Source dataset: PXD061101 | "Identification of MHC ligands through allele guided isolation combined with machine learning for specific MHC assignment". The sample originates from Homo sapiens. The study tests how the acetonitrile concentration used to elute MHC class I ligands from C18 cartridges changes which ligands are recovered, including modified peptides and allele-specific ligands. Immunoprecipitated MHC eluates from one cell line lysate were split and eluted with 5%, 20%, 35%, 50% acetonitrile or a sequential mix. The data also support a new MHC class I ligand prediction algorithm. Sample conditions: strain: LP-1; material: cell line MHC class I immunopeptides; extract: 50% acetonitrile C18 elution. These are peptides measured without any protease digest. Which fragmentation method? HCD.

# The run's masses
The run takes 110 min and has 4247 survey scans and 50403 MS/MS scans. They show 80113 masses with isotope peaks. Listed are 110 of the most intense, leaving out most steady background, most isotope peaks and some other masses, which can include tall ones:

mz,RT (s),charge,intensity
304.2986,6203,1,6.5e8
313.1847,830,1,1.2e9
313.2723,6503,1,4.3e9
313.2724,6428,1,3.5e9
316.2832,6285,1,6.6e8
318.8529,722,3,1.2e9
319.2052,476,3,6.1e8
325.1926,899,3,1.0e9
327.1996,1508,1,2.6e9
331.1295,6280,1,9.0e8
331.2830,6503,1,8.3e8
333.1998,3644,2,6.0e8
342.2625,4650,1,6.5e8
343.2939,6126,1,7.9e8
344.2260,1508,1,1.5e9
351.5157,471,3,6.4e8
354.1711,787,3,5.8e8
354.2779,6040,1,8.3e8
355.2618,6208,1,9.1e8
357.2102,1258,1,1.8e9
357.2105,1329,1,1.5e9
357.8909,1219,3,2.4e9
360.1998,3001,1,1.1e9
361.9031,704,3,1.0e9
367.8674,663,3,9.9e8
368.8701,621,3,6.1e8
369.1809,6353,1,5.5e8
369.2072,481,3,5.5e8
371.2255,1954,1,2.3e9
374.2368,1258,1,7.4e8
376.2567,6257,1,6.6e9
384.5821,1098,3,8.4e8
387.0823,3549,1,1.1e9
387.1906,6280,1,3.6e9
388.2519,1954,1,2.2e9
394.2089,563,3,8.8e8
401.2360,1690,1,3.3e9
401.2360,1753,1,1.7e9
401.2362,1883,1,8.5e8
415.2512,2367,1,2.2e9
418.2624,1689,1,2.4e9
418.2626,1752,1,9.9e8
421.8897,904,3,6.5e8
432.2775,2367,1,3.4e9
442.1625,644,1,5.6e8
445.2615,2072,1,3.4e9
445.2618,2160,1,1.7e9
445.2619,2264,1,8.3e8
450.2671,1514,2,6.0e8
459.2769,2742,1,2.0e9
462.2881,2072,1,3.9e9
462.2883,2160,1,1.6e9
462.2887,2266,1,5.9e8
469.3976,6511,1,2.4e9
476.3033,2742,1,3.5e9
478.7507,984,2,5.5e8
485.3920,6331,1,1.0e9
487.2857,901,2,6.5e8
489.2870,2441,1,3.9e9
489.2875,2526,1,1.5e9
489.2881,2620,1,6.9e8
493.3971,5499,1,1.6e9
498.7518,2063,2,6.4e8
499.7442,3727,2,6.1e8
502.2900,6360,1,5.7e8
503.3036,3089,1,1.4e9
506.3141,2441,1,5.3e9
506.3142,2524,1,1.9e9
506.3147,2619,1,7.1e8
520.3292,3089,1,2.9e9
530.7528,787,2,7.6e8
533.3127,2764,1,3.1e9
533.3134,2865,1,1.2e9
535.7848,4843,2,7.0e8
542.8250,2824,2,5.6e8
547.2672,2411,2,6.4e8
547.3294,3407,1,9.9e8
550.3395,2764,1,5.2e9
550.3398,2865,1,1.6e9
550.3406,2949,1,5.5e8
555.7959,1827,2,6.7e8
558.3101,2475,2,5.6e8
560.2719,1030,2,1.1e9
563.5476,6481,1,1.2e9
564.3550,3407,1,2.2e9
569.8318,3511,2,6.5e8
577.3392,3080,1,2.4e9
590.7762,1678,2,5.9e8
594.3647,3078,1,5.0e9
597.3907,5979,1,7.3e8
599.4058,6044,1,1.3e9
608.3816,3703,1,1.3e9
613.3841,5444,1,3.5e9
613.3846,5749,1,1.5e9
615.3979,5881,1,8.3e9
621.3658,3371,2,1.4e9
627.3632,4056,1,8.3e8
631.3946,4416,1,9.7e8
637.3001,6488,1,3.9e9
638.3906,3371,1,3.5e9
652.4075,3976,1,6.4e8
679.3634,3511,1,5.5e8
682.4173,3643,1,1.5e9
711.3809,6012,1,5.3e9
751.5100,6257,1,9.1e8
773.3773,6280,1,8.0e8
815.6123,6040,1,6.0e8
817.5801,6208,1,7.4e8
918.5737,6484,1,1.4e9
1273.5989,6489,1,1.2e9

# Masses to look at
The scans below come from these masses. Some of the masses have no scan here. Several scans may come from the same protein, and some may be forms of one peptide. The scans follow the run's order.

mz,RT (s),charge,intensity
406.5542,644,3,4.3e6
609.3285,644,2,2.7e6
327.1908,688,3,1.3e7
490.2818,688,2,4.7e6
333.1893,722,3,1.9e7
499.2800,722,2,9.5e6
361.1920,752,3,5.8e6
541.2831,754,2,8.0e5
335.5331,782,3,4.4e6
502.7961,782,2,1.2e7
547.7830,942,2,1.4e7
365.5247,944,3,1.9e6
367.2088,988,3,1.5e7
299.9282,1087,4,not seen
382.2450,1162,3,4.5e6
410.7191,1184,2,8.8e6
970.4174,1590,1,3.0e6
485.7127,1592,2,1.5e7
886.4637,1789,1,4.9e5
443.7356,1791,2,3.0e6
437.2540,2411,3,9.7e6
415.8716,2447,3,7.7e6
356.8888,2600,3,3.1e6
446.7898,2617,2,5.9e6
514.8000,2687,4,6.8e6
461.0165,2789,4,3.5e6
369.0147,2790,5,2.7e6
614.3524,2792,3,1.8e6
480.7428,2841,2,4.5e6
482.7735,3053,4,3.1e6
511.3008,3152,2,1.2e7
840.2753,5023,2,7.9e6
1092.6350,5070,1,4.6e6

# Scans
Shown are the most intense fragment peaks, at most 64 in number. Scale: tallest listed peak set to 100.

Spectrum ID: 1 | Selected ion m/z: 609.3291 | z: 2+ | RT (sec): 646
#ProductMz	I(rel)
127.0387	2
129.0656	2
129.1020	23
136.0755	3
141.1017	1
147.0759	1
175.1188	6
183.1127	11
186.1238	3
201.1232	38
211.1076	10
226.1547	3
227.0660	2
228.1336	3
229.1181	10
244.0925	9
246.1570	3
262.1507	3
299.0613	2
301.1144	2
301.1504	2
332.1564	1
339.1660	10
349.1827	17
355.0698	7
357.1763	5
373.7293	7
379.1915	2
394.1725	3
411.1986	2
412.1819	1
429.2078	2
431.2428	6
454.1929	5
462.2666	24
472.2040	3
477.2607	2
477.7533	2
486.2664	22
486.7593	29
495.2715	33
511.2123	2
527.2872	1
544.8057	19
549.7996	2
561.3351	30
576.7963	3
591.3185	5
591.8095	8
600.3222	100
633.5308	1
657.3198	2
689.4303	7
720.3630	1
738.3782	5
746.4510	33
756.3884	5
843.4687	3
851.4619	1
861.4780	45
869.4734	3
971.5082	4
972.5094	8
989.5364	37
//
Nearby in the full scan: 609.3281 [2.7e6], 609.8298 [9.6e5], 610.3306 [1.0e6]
Identified fragments: 175.1188 -> y_1, 186.1238 -> internal-GK, 201.1232 -> a_2, 211.1076 -> b_2-H2O, 228.1336 -> internal-VQ, 229.1181 -> b_2, 244.0925 -> internal-QD, 262.1507 -> y_2, 301.1144 -> internal-QDG, 301.1504 -> internal-DGK, 332.1564 -> y_3-NH3, 339.1660 -> b_3-H2O, 349.1827 -> y_3, 357.1763 -> b_3, 373.7293 -> y_7++, 429.2078 -> internal-QDGK, 431.2428 -> y_8++, 454.1929 -> b_4-H2O, 462.2666 -> y_4, 472.2040 -> b_4, 486.2664 -> y_9-H2O++, 486.7593 -> y_9-NH3++, 495.2715 -> y_9++, 511.2123 -> b_5-H2O, 544.8057 -> y_10++, 561.3351 -> y_5, 600.3222 -> precursor-H2O++, 657.3198 -> b_6, 689.4303 -> y_6, 738.3782 -> b_7-H2O, 746.4510 -> y_7, 756.3884 -> b_7, 843.4687 -> y_8-H2O, 851.4619 -> b_8-H2O, 861.4780 -> y_8, 869.4734 -> b_8, 972.5094 -> y_9-NH3, 989.5364 -> y_9
ID: EVQDGKVISSR
Probability correct: 99%
Protein: Keratin, type I cytoskeletal 17 (KRT17, Q04695) (or a close relative), a common contaminant

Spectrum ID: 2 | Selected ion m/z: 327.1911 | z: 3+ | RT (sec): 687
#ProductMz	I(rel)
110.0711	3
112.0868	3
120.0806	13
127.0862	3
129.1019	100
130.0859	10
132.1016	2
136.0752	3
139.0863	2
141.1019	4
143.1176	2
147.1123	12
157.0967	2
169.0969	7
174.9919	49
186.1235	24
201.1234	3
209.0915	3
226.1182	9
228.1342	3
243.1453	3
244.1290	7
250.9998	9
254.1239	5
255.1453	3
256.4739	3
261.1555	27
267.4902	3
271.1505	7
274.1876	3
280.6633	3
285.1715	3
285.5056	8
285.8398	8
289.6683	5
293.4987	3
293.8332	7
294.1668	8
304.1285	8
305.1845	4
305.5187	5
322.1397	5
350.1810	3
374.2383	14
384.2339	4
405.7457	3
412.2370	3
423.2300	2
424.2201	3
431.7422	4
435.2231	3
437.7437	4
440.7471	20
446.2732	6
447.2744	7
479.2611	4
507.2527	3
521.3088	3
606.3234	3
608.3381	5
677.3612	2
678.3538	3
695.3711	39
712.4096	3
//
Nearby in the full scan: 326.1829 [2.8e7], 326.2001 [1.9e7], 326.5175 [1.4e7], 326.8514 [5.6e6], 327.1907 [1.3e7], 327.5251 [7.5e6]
Identified fragments: 120.0806 -> immonium F, 129.1019 -> a_2, 130.0859 -> y_1-NH3, 139.0863 -> b_2-H2O, 147.1123 -> y_1, 157.0967 -> b_2, 186.1235 -> internal-GK, 228.1342 -> internal-IN, 243.1453 -> y_2-H2O, 244.1290 -> y_2-NH3, 261.1555 -> y_2, 294.1668 -> y_8+++, 304.1285 -> internal-SSF-H2O, 322.1397 -> internal-SSF, 374.2383 -> y_3, 412.2370 -> y_7++, 431.7422 -> y_8-H2O++, 435.2231 -> internal-SSFI, 440.7471 -> y_8++, 521.3088 -> y_4, 606.3234 -> b_6, 608.3381 -> y_5, 677.3612 -> y_6-H2O, 695.3711 -> y_6
ID: VGKSSFINK
Probability correct: 99%
Protein: GTP-binding protein 4 (GTPBP4, Q9BZE4)

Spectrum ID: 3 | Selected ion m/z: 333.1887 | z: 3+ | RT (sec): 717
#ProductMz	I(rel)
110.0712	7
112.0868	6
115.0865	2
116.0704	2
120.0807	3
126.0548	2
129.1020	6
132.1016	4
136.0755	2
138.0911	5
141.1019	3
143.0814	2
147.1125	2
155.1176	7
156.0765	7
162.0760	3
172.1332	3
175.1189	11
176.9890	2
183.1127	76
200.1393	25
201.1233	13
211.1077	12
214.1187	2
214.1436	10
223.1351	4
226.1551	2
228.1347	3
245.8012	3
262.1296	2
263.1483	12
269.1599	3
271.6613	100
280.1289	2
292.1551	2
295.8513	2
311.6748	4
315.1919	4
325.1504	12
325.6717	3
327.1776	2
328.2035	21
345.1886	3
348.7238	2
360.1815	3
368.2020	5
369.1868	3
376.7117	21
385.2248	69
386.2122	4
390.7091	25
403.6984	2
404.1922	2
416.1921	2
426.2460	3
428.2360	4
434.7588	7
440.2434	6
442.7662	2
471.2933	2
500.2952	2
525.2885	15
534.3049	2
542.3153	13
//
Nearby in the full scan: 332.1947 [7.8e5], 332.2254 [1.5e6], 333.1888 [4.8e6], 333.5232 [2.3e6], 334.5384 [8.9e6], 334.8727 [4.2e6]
Identified fragments: 112.0868 -> immonium R-NH3, 175.1189 -> y_1, 200.1393 -> internal-NI-CO, 201.1233 -> a_2, 211.1077 -> b_2-H2O, 214.1187 -> internal-VN, 223.1351 -> y_3++, 228.1347 -> internal-NI, 263.1483 -> y_4-NH3++, 271.6613 -> y_4++, 325.1504 -> b_3-H2O, 328.2035 -> y_5++, 368.2020 -> internal-PNR, 376.7117 -> y_6-NH3++, 385.2248 -> y_6++, 426.2460 -> y_7-NH3++, 428.2360 -> y_3-NH3, 434.7588 -> y_7++, 525.2885 -> y_4-NH3, 542.3153 -> y_4
ID: EVNIPNRR
Probability correct: 99%
Protein: Methionine adenosyltransferase 2 subunit beta (MAT2B, Q9NZL9)

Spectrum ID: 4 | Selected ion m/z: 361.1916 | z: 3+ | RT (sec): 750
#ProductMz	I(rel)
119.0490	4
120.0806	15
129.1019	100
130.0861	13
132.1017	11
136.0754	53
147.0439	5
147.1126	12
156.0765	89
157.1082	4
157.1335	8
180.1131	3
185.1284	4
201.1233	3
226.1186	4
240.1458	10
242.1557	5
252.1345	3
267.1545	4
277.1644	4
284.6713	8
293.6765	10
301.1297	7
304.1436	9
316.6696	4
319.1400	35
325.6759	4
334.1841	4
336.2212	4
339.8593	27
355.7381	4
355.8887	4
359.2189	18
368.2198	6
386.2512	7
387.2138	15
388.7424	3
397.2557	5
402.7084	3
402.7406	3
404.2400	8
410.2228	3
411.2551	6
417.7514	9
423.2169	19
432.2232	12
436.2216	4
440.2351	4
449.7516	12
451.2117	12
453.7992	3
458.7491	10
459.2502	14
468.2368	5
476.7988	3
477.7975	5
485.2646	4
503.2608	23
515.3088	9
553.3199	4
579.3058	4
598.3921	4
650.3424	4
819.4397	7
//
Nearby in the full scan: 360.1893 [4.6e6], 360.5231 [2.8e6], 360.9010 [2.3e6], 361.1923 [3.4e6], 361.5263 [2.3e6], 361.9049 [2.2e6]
Identified fragments: 120.0806 -> immonium F, 136.0754 -> immonium Y, 156.0765 -> y_1, 240.1458 -> b_2-CH4SO, 252.1345 -> y_4++, 301.1297 -> y_2-H2O, 304.1436 -> b_2, 316.6696 -> b_5-H2O++, 319.1400 -> y_2, 325.6759 -> b_5++, 339.8593 -> precursor-CH4SO+++, 387.2138 -> b_3-CH4SO, 423.2169 -> a_3, 432.2232 -> y_3, 451.2117 -> b_3, 503.2608 -> y_4, 515.3088 -> b_4-CH4SO, 579.3058 -> b_4, 650.3424 -> b_5
ID: RM[Oxidation]FKAIYH
Probability correct: 99%
Protein: Xylosyltransferase 1 (XYLT1, Q86Y38)

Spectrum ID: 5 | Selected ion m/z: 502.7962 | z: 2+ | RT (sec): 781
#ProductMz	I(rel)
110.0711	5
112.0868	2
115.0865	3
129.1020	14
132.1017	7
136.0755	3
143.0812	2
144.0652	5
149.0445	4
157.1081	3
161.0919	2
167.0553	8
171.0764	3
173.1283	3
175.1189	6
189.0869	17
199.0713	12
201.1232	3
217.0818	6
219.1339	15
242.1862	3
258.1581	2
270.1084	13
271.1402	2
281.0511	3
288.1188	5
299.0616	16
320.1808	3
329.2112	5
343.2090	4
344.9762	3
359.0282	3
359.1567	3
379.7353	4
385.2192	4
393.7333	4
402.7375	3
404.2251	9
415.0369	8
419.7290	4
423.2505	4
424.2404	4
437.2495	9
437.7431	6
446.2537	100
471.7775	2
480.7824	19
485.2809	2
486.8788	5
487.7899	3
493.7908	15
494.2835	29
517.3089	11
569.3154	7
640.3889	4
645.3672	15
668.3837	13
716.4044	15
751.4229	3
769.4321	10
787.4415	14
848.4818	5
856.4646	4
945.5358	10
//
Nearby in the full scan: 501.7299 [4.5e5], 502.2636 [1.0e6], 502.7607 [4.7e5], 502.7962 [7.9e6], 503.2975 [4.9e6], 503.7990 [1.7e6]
Identified fragments: 112.0868 -> immonium R-NH3, 132.1017 -> y_1, 201.1232 -> y_2-H2O, 219.1339 -> y_2, 258.1581 -> b_2, 320.1808 -> y_3, 343.2090 -> b_6++, 385.2192 -> b_7-NH3++, 393.7333 -> b_7++, 437.2495 -> b_8++, 493.7908 -> precursor-H2O++, 494.2835 -> precursor-NH3++, 569.3154 -> b_5-NH3, 668.3837 -> b_6-NH3, 769.4321 -> b_7-NH3, 848.4818 -> y_8, 856.4646 -> b_8-NH3
ID: RTRTAVTSL
Probability correct: 99%
Protein: Large ribosomal subunit protein bL27m (MRPL27, Q9P0M9)
Probable co-eluting peptide: DTAAQITQR [z=2] - 175.1189 -> y_1, 217.0818 -> b_2, 288.1188 -> b_3, 359.1567 -> b_4, 404.2251 -> y_3, 517.3089 -> y_4, 645.3672 -> y_5, 716.4044 -> y_6, 787.4415 -> y_7

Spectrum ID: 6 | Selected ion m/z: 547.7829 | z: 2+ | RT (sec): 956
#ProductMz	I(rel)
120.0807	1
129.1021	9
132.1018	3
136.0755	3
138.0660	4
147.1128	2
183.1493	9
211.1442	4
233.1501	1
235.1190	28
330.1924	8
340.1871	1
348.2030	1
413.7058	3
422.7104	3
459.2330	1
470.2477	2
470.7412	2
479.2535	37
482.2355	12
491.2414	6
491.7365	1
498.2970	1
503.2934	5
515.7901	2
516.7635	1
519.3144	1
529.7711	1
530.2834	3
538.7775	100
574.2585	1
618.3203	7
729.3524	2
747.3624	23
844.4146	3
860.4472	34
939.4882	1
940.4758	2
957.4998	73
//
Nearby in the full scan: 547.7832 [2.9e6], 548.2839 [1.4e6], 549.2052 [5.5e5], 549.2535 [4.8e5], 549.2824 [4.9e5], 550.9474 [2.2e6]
Identified fragments: 132.1018 -> y_1, 183.1493 -> internal-PL-CO, 211.1442 -> internal-PL, 233.1501 -> y_2, 235.1190 -> b_2, 330.1924 -> b_3-H2O, 340.1871 -> internal-PLE, 348.2030 -> b_3, 422.7104 -> b_7-H2O++, 459.2330 -> b_4-H2O, 470.2477 -> y_8-H2O++, 470.7412 -> y_8-NH3++, 479.2535 -> y_8++, 482.2355 -> b_8++, 503.2934 -> y_4, 538.7775 -> precursor-H2O++, 574.2585 -> b_5-H2O, 618.3203 -> y_5, 729.3524 -> y_6-H2O, 747.3624 -> y_6, 860.4472 -> y_7, 939.4882 -> y_8-H2O, 940.4758 -> y_8-NH3, 957.4998 -> y_8
ID: HPLEDRNTI
Probability correct: 99%
Protein: GTP-binding protein 4 (GTPBP4, Q9BZE4)

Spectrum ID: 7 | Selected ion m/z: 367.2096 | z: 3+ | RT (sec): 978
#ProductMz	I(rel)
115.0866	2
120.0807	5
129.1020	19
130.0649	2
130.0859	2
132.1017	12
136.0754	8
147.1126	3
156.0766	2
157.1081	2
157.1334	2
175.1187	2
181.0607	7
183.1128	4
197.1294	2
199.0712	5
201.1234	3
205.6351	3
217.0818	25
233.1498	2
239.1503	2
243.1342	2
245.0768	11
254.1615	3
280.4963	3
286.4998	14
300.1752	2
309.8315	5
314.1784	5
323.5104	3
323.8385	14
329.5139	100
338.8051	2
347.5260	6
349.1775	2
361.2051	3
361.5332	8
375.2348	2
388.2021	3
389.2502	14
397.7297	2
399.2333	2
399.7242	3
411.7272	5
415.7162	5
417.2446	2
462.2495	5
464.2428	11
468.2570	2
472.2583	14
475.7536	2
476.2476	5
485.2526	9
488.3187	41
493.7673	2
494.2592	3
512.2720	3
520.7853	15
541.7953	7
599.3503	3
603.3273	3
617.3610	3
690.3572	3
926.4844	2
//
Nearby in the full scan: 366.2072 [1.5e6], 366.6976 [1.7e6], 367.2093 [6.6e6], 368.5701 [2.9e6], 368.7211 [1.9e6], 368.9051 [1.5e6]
Identified fragments: 132.1017 -> y_1, 205.6351 -> b_3++, 243.1342 -> y_2-H2O, 254.1615 -> b_2, 361.2051 -> precursor-H2O+++, 361.5332 -> precursor-NH3+++, 399.2333 -> y_3-H2O, 411.7272 -> b_6-NH3++, 417.2446 -> y_3, 472.2583 -> y_7++, 475.7536 -> b_7-H2O++, 476.2476 -> b_7-NH3++, 603.3273 -> y_4, 690.3572 -> y_5, 926.4844 -> y_7-NH3
ID: RPRSWREL
Probability correct: 90%
Protein: Threonine--tRNA ligase, mitochondrial (TARS2, Q9BW92) (or a close relative)

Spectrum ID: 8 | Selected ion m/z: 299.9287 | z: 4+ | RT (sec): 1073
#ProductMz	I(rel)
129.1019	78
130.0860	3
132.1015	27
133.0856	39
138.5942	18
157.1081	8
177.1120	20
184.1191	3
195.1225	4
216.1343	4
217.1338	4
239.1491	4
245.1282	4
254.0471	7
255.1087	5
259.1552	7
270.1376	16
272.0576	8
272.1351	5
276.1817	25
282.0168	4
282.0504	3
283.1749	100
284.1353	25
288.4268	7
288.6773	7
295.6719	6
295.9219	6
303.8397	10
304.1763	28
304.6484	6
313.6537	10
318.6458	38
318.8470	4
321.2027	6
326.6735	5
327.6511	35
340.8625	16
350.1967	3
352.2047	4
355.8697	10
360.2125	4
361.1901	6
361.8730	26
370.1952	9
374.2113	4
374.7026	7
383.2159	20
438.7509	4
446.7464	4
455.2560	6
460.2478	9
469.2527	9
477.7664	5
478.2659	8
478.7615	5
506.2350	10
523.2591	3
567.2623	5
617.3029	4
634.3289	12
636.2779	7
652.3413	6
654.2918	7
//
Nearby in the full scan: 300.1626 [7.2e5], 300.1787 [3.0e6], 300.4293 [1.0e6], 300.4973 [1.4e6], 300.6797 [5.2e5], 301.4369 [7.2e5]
Identified fragments: 132.1015 -> y_1, 276.1817 -> a_2, 295.6719 -> precursor-NH3++++, 295.9219 -> precursor-NH3++++ 13C, 304.1763 -> b_2, 352.2047 -> b_5++, 355.8697 -> b_8+++, 374.2113 -> y_6-H2O++, 374.7026 -> y_6-NH3++, 383.2159 -> y_6++, 438.7509 -> y_7-NH3++, 460.2478 -> b_7-H2O++, 469.2527 -> b_7++
ID: RFKDRFSKL
Probability correct: 98%
Protein: Serine/threonine-protein kinase RIO3 (RIOK3, O14730)

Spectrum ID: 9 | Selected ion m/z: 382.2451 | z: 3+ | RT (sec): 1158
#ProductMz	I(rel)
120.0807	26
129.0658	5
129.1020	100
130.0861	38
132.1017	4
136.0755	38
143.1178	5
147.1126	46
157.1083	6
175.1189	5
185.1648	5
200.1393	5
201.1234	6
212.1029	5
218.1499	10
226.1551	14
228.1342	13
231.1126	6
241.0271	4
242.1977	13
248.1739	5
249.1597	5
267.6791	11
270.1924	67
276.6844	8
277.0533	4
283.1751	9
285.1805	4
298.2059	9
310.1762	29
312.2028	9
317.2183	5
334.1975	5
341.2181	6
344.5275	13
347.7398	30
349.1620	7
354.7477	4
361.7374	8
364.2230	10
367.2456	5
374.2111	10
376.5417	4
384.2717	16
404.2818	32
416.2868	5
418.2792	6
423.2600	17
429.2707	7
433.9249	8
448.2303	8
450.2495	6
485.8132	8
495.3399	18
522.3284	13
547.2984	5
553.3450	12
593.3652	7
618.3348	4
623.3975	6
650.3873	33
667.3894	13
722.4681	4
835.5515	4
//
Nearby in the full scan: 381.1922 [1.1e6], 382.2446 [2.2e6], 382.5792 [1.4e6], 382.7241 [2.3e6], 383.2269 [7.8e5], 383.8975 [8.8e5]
Identified fragments: 129.0658 -> internal-GA, 129.1020 -> y_1-H2O, 130.0861 -> y_1-NH3, 136.0755 -> immonium Y, 147.1126 -> y_1, 175.1189 -> b_3-H2O++, 226.1551 -> internal-PK, 228.1342 -> internal-GAV, 242.1977 -> a_2, 248.1739 -> b_4++, 267.6791 -> b_5-H2O++, 270.1924 -> b_2, 276.6844 -> b_5++, 283.1751 -> internal-PKG, 310.1762 -> y_2, 312.2028 -> b_6++, 341.2181 -> internal-GAVL, 361.7374 -> b_7++, 367.2456 -> b_3, 418.2792 -> b_8++, 423.2600 -> y_3, 495.3399 -> b_4, 522.3284 -> y_4, 593.3652 -> y_5, 623.3975 -> b_6, 650.3873 -> y_6, 722.4681 -> b_7, 835.5515 -> b_8
ID: RLPKGAVLYK
Probability correct: 99%
Protein: Large ribosomal subunit protein bL27m (MRPL27, Q9P0M9)

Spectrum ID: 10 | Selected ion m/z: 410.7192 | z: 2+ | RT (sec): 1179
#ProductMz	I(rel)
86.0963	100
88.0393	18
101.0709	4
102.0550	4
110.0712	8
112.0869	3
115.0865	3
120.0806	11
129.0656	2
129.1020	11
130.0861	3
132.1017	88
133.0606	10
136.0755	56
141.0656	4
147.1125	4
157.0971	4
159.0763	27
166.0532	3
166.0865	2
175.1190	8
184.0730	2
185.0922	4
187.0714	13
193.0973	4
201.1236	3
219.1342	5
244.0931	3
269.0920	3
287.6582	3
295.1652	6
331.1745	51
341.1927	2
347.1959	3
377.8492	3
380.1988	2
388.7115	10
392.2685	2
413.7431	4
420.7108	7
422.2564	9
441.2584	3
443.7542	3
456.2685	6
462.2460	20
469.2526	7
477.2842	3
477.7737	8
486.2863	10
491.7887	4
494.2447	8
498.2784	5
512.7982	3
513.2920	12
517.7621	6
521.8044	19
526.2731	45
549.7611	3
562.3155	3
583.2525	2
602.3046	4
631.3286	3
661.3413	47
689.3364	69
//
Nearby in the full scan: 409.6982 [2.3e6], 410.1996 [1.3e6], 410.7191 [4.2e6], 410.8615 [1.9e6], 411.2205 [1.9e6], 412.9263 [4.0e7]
Identified fragments: 86.0963 -> immonium L/I, 101.0709 -> internal-GA-CO, 112.0869 -> immonium R-NH3, 129.0656 -> internal-GA, 132.1017 -> y_1, 136.0755 -> immonium Y, 157.0971 -> a_2, 185.0922 -> b_2, 295.1652 -> y_2, 341.1927 -> b_3, 441.2584 -> a_5, 469.2526 -> b_5, 498.2784 -> a_6, 526.2731 -> b_6, 602.3046 -> internal-PRGAGY, 661.3413 -> a_7, 689.3364 -> b_7
ID: SPRGAGYL
Probability correct: 98%
Protein: Serine/threonine-protein phosphatase 4 catalytic subunit (PPP4C, P60510)

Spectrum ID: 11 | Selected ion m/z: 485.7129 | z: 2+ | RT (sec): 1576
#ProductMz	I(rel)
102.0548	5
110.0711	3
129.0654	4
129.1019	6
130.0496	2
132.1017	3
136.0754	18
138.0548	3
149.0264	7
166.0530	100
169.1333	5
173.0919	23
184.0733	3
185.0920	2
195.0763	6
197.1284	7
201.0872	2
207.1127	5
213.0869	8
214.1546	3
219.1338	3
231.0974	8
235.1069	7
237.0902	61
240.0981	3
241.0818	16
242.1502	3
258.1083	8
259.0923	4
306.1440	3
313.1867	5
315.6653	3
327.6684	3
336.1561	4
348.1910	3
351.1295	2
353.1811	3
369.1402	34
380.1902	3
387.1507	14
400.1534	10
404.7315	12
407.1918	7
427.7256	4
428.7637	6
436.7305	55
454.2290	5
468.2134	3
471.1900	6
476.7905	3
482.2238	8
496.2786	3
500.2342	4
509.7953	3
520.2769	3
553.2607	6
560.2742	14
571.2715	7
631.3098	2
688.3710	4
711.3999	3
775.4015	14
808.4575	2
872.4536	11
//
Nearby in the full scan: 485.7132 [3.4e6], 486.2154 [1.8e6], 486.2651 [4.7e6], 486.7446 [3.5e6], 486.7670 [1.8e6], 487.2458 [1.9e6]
Identified fragments: 102.0548 -> a_1, 136.0754 -> immonium Y, 166.0530 -> y_1, 173.0919 -> y_2-CH4SO, 207.1127 -> internal-AY-CO, 214.1546 -> internal-QI-CO, 231.0974 -> a_2, 235.1069 -> internal-AY, 237.0902 -> y_2, 240.0981 -> internal-EQ-H2O, 241.0818 -> b_2-H2O, 242.1502 -> internal-QI, 258.1083 -> internal-EQ, 259.0923 -> b_2, 306.1440 -> internal-AYA, 313.1867 -> internal-QIA, 336.1561 -> y_3-CH4SO, 348.1910 -> internal-IAY, 369.1402 -> b_3-H2O, 387.1507 -> b_3, 400.1534 -> y_3, 407.1918 -> y_4-CH4SO, 471.1900 -> y_4, 482.2238 -> b_4-H2O, 500.2342 -> b_4, 520.2769 -> y_5-CH4SO, 553.2607 -> b_5-H2O, 571.2715 -> b_5
ID: EEQIAYAM[Oxidation]
Probability correct: 99%
Protein: 26S proteasome non-ATPase regulatory subunit 4 (PSMD4, P55036)

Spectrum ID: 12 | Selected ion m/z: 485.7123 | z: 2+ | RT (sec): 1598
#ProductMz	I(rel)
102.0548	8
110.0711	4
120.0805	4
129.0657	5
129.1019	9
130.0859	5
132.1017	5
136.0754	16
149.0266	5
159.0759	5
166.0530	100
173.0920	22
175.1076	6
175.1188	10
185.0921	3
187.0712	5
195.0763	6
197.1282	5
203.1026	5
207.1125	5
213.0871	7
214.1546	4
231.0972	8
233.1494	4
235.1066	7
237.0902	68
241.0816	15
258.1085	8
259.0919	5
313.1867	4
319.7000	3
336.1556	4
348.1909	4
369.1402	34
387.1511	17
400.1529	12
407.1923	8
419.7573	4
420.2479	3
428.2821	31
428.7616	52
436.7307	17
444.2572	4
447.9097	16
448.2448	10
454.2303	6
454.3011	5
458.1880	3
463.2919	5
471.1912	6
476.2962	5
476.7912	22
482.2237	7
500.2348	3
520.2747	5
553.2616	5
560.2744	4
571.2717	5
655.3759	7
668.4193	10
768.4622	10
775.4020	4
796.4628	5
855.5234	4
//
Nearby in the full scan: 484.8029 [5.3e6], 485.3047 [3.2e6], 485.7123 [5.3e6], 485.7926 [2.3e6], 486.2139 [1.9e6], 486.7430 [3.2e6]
The same precursor as scan 11 and at about the same time. Shared peaks include scan 11's b_2, b_3, b_4, b_5, y_1, y_2, y_3 and y_4.
Identified fragments: 102.0548 -> a_1, 136.0754 -> immonium Y, 166.0530 -> y_1, 173.0920 -> y_2-CH4SO, 207.1125 -> internal-AY-CO, 231.0972 -> a_2, 235.1066 -> internal-AY, 237.0902 -> y_2, 241.0816 -> b_2-H2O, 258.1085 -> internal-EQ, 259.0919 -> b_2, 313.1867 -> internal-QIA, 336.1556 -> y_3-CH4SO, 348.1909 -> internal-IAY, 369.1402 -> b_3-H2O, 387.1511 -> b_3, 400.1529 -> y_3, 407.1923 -> y_4-CH4SO, 471.1912 -> y_4, 482.2237 -> b_4-H2O, 500.2348 -> b_4, 520.2747 -> y_5-CH4SO, 553.2616 -> b_5-H2O, 571.2717 -> b_5
ID: EEQIAYAM[Oxidation]
Probability correct: 99%
Protein: 26S proteasome non-ATPase regulatory subunit 4 (PSMD4, P55036)

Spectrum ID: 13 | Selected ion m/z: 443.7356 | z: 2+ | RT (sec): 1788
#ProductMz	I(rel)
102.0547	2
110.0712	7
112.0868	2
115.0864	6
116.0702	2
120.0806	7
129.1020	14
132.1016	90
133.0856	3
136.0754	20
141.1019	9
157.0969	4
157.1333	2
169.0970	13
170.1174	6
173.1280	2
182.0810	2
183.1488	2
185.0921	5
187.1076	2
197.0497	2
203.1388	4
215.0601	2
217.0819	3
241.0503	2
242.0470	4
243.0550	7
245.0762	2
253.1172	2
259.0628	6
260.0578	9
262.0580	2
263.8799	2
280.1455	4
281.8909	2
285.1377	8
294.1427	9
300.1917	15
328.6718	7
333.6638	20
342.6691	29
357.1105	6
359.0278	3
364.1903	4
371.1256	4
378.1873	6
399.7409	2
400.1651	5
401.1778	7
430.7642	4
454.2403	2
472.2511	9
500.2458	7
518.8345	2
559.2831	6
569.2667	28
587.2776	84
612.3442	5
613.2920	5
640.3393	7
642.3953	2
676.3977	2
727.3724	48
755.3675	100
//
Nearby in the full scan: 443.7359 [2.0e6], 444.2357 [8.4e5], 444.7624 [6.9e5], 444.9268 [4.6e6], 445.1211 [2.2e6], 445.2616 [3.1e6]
Identified fragments: 102.0547 -> immonium E, 112.0868 -> immonium R-NH3, 132.1016 -> y_1, 141.1019 -> internal-PA-CO, 157.0969 -> internal-SP-CO, 169.0970 -> internal-PA, 185.0921 -> internal-SP, 187.1076 -> internal-VS, 203.1388 -> y_2, 217.0819 -> a_2, 245.0762 -> b_2, 285.1377 -> b_5-H2O++, 294.1427 -> b_5++, 300.1917 -> y_3, 333.6638 -> b_6-H2O++, 342.6691 -> b_6++, 378.1873 -> b_7++, 401.1778 -> b_3, 472.2511 -> a_4, 500.2458 -> b_4, 559.2831 -> a_5, 569.2667 -> b_5-H2O, 587.2776 -> b_5, 642.3953 -> y_6, 727.3724 -> a_7, 755.3675 -> b_7
ID: DERVSPAL
Probability correct: 95%
Protein: DNA repair protein XRCC3 (XRCC3, O43542)

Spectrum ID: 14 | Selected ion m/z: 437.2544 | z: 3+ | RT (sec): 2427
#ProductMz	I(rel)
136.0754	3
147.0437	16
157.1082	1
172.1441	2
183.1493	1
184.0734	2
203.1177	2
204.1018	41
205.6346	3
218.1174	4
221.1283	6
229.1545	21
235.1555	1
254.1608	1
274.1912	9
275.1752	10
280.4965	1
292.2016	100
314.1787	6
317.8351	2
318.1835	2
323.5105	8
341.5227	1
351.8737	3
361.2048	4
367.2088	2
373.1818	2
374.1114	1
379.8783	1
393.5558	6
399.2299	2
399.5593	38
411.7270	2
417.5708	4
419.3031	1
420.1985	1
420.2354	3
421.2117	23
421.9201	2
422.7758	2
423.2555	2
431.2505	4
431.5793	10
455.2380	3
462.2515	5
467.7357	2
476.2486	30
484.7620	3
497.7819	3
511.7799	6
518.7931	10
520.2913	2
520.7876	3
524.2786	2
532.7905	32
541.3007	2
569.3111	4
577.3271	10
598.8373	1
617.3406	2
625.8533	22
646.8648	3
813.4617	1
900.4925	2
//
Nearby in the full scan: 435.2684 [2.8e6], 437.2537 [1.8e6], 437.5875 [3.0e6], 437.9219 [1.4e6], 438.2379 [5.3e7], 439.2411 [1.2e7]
Against scan 7, the neutral mass is about 210.13 Da heavier. The peaks in common include that scan's b_2 and b_3++. Moved by the same mass, divided by the ion's charge: that scan's y_4 to 813.4617 (y_6 here), y_5 to 900.4925 (y_7 here), y_7++ to 577.3271 (y_9++ here).
Identified fragments: 205.6346 -> b_3++, 229.1545 -> y_2, 254.1608 -> b_2, 411.7270 -> b_6-NH3++, 431.2505 -> precursor-H2O+++, 431.5793 -> precursor-NH3+++, 476.2486 -> b_7-NH3++, 484.7620 -> b_7++, 520.2913 -> y_8-NH3++, 532.7905 -> b_8-NH3++, 541.3007 -> b_8++, 577.3271 -> y_9++, 813.4617 -> y_6, 900.4925 -> y_7
ID: RPRSWRELPL
Probability correct: 99%
Protein: Threonine--tRNA ligase, mitochondrial (TARS2, Q9BW92) (or a close relative)

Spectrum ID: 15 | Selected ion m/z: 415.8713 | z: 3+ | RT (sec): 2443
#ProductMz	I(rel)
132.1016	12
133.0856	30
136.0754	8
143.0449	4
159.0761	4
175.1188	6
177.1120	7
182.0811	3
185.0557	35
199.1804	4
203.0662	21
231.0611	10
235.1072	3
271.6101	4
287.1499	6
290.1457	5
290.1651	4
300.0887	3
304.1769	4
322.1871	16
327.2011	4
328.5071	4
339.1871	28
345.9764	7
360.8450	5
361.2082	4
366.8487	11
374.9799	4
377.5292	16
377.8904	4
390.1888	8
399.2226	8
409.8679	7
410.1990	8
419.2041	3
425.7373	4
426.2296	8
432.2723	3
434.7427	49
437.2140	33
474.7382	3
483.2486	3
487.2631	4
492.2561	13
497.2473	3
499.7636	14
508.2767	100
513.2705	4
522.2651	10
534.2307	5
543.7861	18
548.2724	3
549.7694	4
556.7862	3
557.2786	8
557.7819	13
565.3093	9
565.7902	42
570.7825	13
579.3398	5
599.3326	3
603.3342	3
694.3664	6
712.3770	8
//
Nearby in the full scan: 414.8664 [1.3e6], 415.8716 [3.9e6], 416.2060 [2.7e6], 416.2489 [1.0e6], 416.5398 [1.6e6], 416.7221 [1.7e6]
Identified fragments: 203.0662 -> a_2, 231.0611 -> b_2, 290.1651 -> y_6+++, 304.1769 -> y_2-H2O, 322.1871 -> y_2, 339.1871 -> y_7+++, 377.5292 -> y_8+++, 409.8679 -> precursor-H2O+++, 410.1990 -> precursor-NH3+++, 419.2041 -> y_3-H2O, 425.7373 -> y_6-H2O++, 426.2296 -> y_6-NH3++, 432.2723 -> internal-RFK, 434.7427 -> y_6++, 437.2140 -> y_3, 499.7636 -> y_7-NH3++, 508.2767 -> y_7++, 534.2307 -> b_4, 556.7862 -> y_8-H2O++, 557.2786 -> y_8-NH3++, 565.3093 -> y_4, 565.7902 -> y_8++, 579.3398 -> internal-FRFK, 694.3664 -> y_5-H2O, 712.3770 -> y_5
ID: DDFRFKDRF
Probability correct: 99%
Protein: Serine/threonine-protein kinase RIO3 (RIOK3, O14730)

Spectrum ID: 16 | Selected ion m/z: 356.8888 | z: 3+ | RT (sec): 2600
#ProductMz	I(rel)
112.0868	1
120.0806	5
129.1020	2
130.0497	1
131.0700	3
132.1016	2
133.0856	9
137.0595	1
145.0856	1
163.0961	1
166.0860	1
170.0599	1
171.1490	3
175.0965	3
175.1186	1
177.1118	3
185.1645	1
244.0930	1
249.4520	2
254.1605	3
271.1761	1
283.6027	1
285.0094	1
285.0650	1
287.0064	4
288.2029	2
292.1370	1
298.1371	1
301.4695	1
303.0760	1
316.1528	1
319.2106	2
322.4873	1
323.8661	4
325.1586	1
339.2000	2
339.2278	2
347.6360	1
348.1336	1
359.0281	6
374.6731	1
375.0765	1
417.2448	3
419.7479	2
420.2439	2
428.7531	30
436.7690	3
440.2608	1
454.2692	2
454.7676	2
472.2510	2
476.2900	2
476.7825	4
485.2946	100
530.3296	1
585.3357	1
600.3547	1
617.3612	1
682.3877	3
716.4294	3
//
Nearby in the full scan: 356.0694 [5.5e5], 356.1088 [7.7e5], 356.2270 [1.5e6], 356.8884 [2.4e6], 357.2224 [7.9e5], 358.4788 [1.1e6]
Identified fragments: 112.0868 -> immonium R-NH3, 132.1016 -> y_1, 254.1605 -> internal-PR, 271.1761 -> y_2-NH3, 288.2029 -> y_2, 323.8661 -> y_8+++, 417.2448 -> y_3, 436.7690 -> y_7++, 440.2608 -> internal-PRVS, 476.2900 -> y_8-H2O++, 476.7825 -> y_8-NH3++, 485.2946 -> y_8++, 530.3296 -> y_4, 617.3612 -> y_5, 682.3877 -> internal-PRVSLE, 716.4294 -> y_6
ID: VPRVSLERL
Probability correct: 99%
Protein: Transcription intermediary factor 1-beta (TRIM28, Q13263)

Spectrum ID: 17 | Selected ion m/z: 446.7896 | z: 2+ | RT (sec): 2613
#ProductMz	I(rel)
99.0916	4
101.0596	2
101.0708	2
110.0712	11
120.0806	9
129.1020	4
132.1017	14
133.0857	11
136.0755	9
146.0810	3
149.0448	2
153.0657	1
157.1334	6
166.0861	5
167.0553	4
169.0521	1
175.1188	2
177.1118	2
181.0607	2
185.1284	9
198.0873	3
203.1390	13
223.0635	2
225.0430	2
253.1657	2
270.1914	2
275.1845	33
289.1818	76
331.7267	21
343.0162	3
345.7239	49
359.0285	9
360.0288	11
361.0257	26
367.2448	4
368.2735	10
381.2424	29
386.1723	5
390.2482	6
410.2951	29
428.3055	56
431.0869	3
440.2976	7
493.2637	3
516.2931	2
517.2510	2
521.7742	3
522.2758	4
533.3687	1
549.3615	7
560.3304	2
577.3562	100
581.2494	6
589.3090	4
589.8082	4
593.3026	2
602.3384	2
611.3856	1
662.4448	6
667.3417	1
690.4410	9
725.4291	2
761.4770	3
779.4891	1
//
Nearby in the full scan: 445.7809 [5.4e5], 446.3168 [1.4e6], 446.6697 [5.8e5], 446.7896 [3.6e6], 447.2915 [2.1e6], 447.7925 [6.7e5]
Identified fragments: 110.0712 -> immonium H, 132.1017 -> y_1, 185.1284 -> y_2-H2O, 203.1390 -> y_2, 253.1657 -> b_2-NH3, 270.1914 -> b_2, 289.1818 -> b_5++, 345.7239 -> b_6++, 381.2424 -> b_7++, 390.2482 -> y_7++, 440.2976 -> b_4, 549.3615 -> a_5, 560.3304 -> b_5-NH3, 577.3562 -> b_5, 662.4448 -> a_6, 690.4410 -> b_6, 761.4770 -> b_7, 779.4891 -> y_7
ID: IRVAHLAL
Probability correct: 98%
Protein: 26S proteasome non-ATPase regulatory subunit 4 (PSMD4, P55036)

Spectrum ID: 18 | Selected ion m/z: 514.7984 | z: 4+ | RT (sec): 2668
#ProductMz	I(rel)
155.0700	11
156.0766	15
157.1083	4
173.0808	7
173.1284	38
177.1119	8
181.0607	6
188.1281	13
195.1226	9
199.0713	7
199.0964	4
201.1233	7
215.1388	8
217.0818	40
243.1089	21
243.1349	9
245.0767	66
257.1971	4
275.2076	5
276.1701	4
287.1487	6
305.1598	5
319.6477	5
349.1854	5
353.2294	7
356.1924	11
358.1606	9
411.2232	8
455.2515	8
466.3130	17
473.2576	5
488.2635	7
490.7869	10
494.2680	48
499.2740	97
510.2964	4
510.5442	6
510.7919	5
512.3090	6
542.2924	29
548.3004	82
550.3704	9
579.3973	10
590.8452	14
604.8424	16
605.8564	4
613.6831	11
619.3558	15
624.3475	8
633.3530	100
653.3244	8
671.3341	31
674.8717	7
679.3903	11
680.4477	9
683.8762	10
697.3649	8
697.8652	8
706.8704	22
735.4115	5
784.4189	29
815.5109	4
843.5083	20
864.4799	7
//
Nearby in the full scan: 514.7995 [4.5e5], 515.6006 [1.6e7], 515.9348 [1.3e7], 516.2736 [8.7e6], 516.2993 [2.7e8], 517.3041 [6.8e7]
Identified fragments: 173.1284 -> a_2, 201.1233 -> b_2, 257.1971 -> y_2-H2O, 275.2076 -> y_2, 510.2964 -> precursor-H2O++++, 510.5442 -> precursor-NH3++++, 510.7919 -> precursor-NH3++++ 13C, 550.3704 -> y_4, 605.8564 -> y_9++, 619.3558 -> y_14+++, 679.3903 -> y_10++, 697.3649 -> b_11++, 697.8652 -> b_11++ 13C, 864.4799 -> y_13++
ID: SIKELQFYRNNIFKKK
Probability correct: 90%
Protein: Oligoribonuclease, mitochondrial (REXO2, Q9Y3B8)

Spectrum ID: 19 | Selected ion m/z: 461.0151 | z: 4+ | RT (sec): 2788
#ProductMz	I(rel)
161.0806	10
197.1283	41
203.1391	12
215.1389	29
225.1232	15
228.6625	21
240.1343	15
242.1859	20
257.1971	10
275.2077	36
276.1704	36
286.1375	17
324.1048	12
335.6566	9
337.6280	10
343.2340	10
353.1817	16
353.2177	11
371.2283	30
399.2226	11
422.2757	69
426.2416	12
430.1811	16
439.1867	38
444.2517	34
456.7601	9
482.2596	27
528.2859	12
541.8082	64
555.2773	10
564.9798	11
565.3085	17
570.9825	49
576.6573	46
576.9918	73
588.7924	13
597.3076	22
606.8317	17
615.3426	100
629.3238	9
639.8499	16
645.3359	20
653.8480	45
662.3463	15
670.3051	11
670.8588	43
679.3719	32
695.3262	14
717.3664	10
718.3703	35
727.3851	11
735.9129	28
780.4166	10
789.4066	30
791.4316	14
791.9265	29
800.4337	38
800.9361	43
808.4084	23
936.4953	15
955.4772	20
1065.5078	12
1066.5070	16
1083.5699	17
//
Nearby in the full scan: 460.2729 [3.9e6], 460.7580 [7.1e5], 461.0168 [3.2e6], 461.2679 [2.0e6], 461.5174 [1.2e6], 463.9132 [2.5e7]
Identified fragments: 242.1859 -> b_2, 257.1971 -> y_2-H2O, 275.2077 -> y_2, 276.1704 -> internal-FK, 343.2340 -> a_3, 353.2177 -> b_3-H2O, 371.2283 -> b_3, 422.2757 -> y_3, 456.7601 -> precursor-NH3++++, 541.8082 -> y_8++, 576.6573 -> y_13+++, 576.9918 -> y_13+++ 13C, 606.8317 -> y_9-NH3++, 615.3426 -> y_9++, 645.3359 -> b_10-NH3++, 653.8480 -> b_10++, 670.8588 -> y_10-NH3++, 679.3719 -> y_10++, 735.9129 -> y_11++, 791.4316 -> y_12-H2O++, 791.9265 -> y_12-NH3++, 800.4337 -> y_12++, 800.9361 -> y_12++ 13C
ID: IKELQFYRNNIFKK
Probability correct: 99%
Protein: Oligoribonuclease, mitochondrial (REXO2, Q9Y3B8)

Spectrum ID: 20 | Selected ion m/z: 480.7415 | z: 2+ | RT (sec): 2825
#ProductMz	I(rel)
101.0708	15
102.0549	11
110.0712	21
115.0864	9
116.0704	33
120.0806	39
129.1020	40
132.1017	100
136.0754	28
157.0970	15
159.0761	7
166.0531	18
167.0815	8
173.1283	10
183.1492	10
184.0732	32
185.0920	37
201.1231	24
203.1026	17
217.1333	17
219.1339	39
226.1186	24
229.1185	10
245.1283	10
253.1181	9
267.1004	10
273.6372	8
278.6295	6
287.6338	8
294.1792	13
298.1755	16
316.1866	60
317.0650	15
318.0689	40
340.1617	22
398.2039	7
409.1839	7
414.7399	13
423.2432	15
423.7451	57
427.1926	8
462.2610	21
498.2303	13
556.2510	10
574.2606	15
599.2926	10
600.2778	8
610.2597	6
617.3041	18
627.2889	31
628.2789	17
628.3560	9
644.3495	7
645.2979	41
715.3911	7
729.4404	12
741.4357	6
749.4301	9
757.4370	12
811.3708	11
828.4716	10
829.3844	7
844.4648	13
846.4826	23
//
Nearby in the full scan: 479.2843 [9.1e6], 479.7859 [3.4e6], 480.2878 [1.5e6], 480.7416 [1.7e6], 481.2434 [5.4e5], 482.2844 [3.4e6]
Identified fragments: 101.0708 -> immonium Q, 120.0806 -> immonium F, 132.1017 -> y_1, 201.1231 -> y_2-H2O, 217.1333 -> a_2, 219.1339 -> y_2, 245.1283 -> b_2, 298.1755 -> y_3-H2O, 316.1866 -> y_3, 340.1617 -> internal-PQN, 427.1926 -> internal-PQNS, 498.2303 -> internal-PQNSA, 556.2510 -> b_5-H2O, 574.2606 -> b_5, 617.3041 -> a_6, 627.2889 -> b_6-H2O, 645.2979 -> b_6, 811.3708 -> b_8-H2O, 829.3844 -> b_8
ID: FPQNSAPSL
Probability correct: 99%
Protein: DnaJ homolog subfamily C member 30, mitochondrial (DNAJC30, Q96LL9)

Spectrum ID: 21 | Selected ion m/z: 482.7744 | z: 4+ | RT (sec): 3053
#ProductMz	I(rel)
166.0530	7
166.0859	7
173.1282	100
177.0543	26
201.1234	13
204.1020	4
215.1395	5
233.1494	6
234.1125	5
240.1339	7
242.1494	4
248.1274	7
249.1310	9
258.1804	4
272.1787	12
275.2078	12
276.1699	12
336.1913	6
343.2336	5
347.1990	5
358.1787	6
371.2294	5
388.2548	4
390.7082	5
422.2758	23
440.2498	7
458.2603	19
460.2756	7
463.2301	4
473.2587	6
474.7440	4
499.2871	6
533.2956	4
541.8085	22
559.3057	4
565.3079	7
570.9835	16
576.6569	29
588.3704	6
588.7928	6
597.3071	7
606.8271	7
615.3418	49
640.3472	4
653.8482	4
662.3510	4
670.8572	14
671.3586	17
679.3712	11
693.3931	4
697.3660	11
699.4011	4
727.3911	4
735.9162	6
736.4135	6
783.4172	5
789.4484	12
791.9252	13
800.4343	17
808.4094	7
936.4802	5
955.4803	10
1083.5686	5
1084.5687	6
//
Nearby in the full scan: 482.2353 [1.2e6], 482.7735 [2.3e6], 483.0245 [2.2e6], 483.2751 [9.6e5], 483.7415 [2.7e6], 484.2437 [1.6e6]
Against scan 19, the neutral mass is about 87.04 Da heavier. The peaks in common include that scan's y_2, y_3, y_8++, y_9++, y_10++, y_11++, y_12++ and y_13+++. Moved by the same mass, divided by the ion's charge: scan 19's b_3 to 458.2603 (b_4 here), b_10++ to 697.3660 (b_11++ here).
Identified fragments: 173.1282 -> a_2, 201.1234 -> b_2, 242.1494 -> internal-LQ, 258.1804 -> y_2-NH3, 275.2078 -> y_2, 276.1699 -> internal-FK, 371.2294 -> internal-IKE, 422.2758 -> y_3, 440.2498 -> b_4-H2O, 458.2603 -> b_4, 460.2756 -> y_7++, 499.2871 -> internal-KELQ, 533.2956 -> y_8-NH3++, 541.8085 -> y_8++, 576.6569 -> y_13+++, 606.8271 -> y_9-NH3++, 615.3418 -> y_9++, 640.3472 -> b_10++, 670.8572 -> y_10-NH3++, 671.3586 -> y_10-NH3++ 13C, 679.3712 -> y_10++, 697.3660 -> b_11++, 699.4011 -> b_6, 735.9162 -> y_11++, 736.4135 -> y_11++ 13C, 791.9252 -> y_12-NH3++, 800.4343 -> y_12++
ID: SIKELQFYRNNIFKK
Probability correct: 99%
Protein: Oligoribonuclease, mitochondrial (REXO2, Q9Y3B8)

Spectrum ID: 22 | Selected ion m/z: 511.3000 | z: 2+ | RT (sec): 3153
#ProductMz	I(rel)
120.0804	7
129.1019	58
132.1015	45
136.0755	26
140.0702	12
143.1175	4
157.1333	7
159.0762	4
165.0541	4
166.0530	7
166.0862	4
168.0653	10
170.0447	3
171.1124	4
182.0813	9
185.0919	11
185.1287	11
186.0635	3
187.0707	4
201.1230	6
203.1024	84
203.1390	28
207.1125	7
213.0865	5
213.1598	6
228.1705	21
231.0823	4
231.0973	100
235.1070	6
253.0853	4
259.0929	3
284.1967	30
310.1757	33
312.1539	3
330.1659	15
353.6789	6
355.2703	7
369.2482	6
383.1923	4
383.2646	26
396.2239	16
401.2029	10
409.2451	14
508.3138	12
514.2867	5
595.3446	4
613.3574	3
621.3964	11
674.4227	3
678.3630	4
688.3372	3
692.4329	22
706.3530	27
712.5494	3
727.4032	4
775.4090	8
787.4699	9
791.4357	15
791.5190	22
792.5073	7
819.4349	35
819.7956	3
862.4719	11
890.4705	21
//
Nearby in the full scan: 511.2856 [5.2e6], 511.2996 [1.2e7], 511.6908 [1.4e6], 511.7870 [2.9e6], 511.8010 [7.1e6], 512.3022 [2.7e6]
Identified fragments: 136.0755 -> immonium Y, 182.0813 -> y_1, 203.1024 -> a_2, 213.0865 -> b_2-H2O, 231.0973 -> b_2, 284.1967 -> internal-VAI, 310.1757 -> y_2, 312.1539 -> b_3-H2O, 330.1659 -> b_3, 383.1923 -> b_4-H2O, 383.2646 -> internal-VAIV, 401.2029 -> b_4, 409.2451 -> y_3, 508.3138 -> y_4, 514.2867 -> b_5, 595.3446 -> b_6-H2O, 613.3574 -> b_6, 621.3964 -> y_5, 692.4329 -> y_6
ID: TEVAIVVKY
Probability correct: 99%
Protein: Piezo-type mechanosensitive ion channel component 2 (PIEZO2, Q9H5I5)

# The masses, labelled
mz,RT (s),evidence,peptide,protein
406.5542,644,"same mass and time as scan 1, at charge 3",EVQDGKVISSR,"KRT17 (or a close relative), a contaminant"
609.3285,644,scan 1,EVQDGKVISSR,"KRT17 (or a close relative), a contaminant"
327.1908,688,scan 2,VGKSSFINK,GTPBP4
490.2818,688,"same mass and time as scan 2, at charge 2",VGKSSFINK,GTPBP4
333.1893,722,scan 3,EVNIPNRR,MAT2B
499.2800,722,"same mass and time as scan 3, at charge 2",EVNIPNRR,MAT2B
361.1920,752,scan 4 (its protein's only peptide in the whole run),RM[Oxidation]FKAIYH,XYLT1 (rests on one peptide)
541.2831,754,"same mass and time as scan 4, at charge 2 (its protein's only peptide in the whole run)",RM[Oxidation]FKAIYH,XYLT1 (rests on one peptide)
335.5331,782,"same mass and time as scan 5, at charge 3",RTRTAVTSL,MRPL27
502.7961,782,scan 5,RTRTAVTSL,MRPL27
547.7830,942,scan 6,HPLEDRNTI,GTPBP4
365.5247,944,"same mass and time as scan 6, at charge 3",HPLEDRNTI,GTPBP4
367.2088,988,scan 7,RPRSWREL,TARS2 (or a close relative)
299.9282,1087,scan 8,RFKDRFSKL,RIOK3
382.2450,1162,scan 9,RLPKGAVLYK,MRPL27
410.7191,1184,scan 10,SPRGAGYL,PPP4C
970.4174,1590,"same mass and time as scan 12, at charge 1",EEQIAYAM[Oxidation],PSMD4
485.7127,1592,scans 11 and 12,EEQIAYAM[Oxidation],PSMD4
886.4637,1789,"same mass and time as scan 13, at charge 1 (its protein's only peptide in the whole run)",DERVSPAL,XRCC3 (rests on one peptide)
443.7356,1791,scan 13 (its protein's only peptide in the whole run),DERVSPAL,XRCC3 (rests on one peptide)
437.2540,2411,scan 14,RPRSWRELPL,TARS2 (or a close relative)
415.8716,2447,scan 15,DDFRFKDRF,RIOK3
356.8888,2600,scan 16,VPRVSLERL,TRIM28
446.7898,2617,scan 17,IRVAHLAL,PSMD4
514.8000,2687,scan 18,SIKELQFYRNNIFKKK,REXO2
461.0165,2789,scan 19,IKELQFYRNNIFKK,REXO2
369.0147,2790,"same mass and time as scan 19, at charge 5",IKELQFYRNNIFKK,REXO2
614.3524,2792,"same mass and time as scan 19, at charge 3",IKELQFYRNNIFKK,REXO2
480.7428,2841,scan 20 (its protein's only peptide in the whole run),FPQNSAPSL,DNAJC30 (rests on one peptide)
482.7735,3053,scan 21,SIKELQFYRNNIFKK,REXO2
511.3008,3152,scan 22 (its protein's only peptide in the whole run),TEVAIVVKY,PIEZO2 (rests on one peptide)
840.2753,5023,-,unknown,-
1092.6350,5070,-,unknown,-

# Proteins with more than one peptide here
- Scans 2 and 6: 2 peptides of GTP-binding protein 4 (GTPBP4, Q9BZE4). These scans cover residues 179-187 and 228-236 of its 634 residues.
- Scans 5 and 9: 2 peptides of Large ribosomal subunit protein bL27m (MRPL27, Q9P0M9). These scans cover residues 9-17 and 119-128 of its 148 residues.
- Scans 7 and 14: 2 peptides of Threonine--tRNA ligase, mitochondrial (TARS2, Q9BW92). These scans cover residues 419-428 of its 718 residues. Each could also come from a close relative.
- Scans 8 and 15: 2 peptides of Serine/threonine-protein kinase RIO3 (RIOK3, O14730). These scans cover residues 308-319 of its 519 residues.
- Scans 11, 12 and 17: 2 peptides of 26S proteasome non-ATPase regulatory subunit 4 (PSMD4, P55036). These scans cover residues 90-97 and 284-291 of its 377 residues.
- Scans 18, 19 and 21: 3 peptides of Oligoribonuclease, mitochondrial (REXO2, Q9Y3B8). These scans cover residues 203-218 of its 237 residues.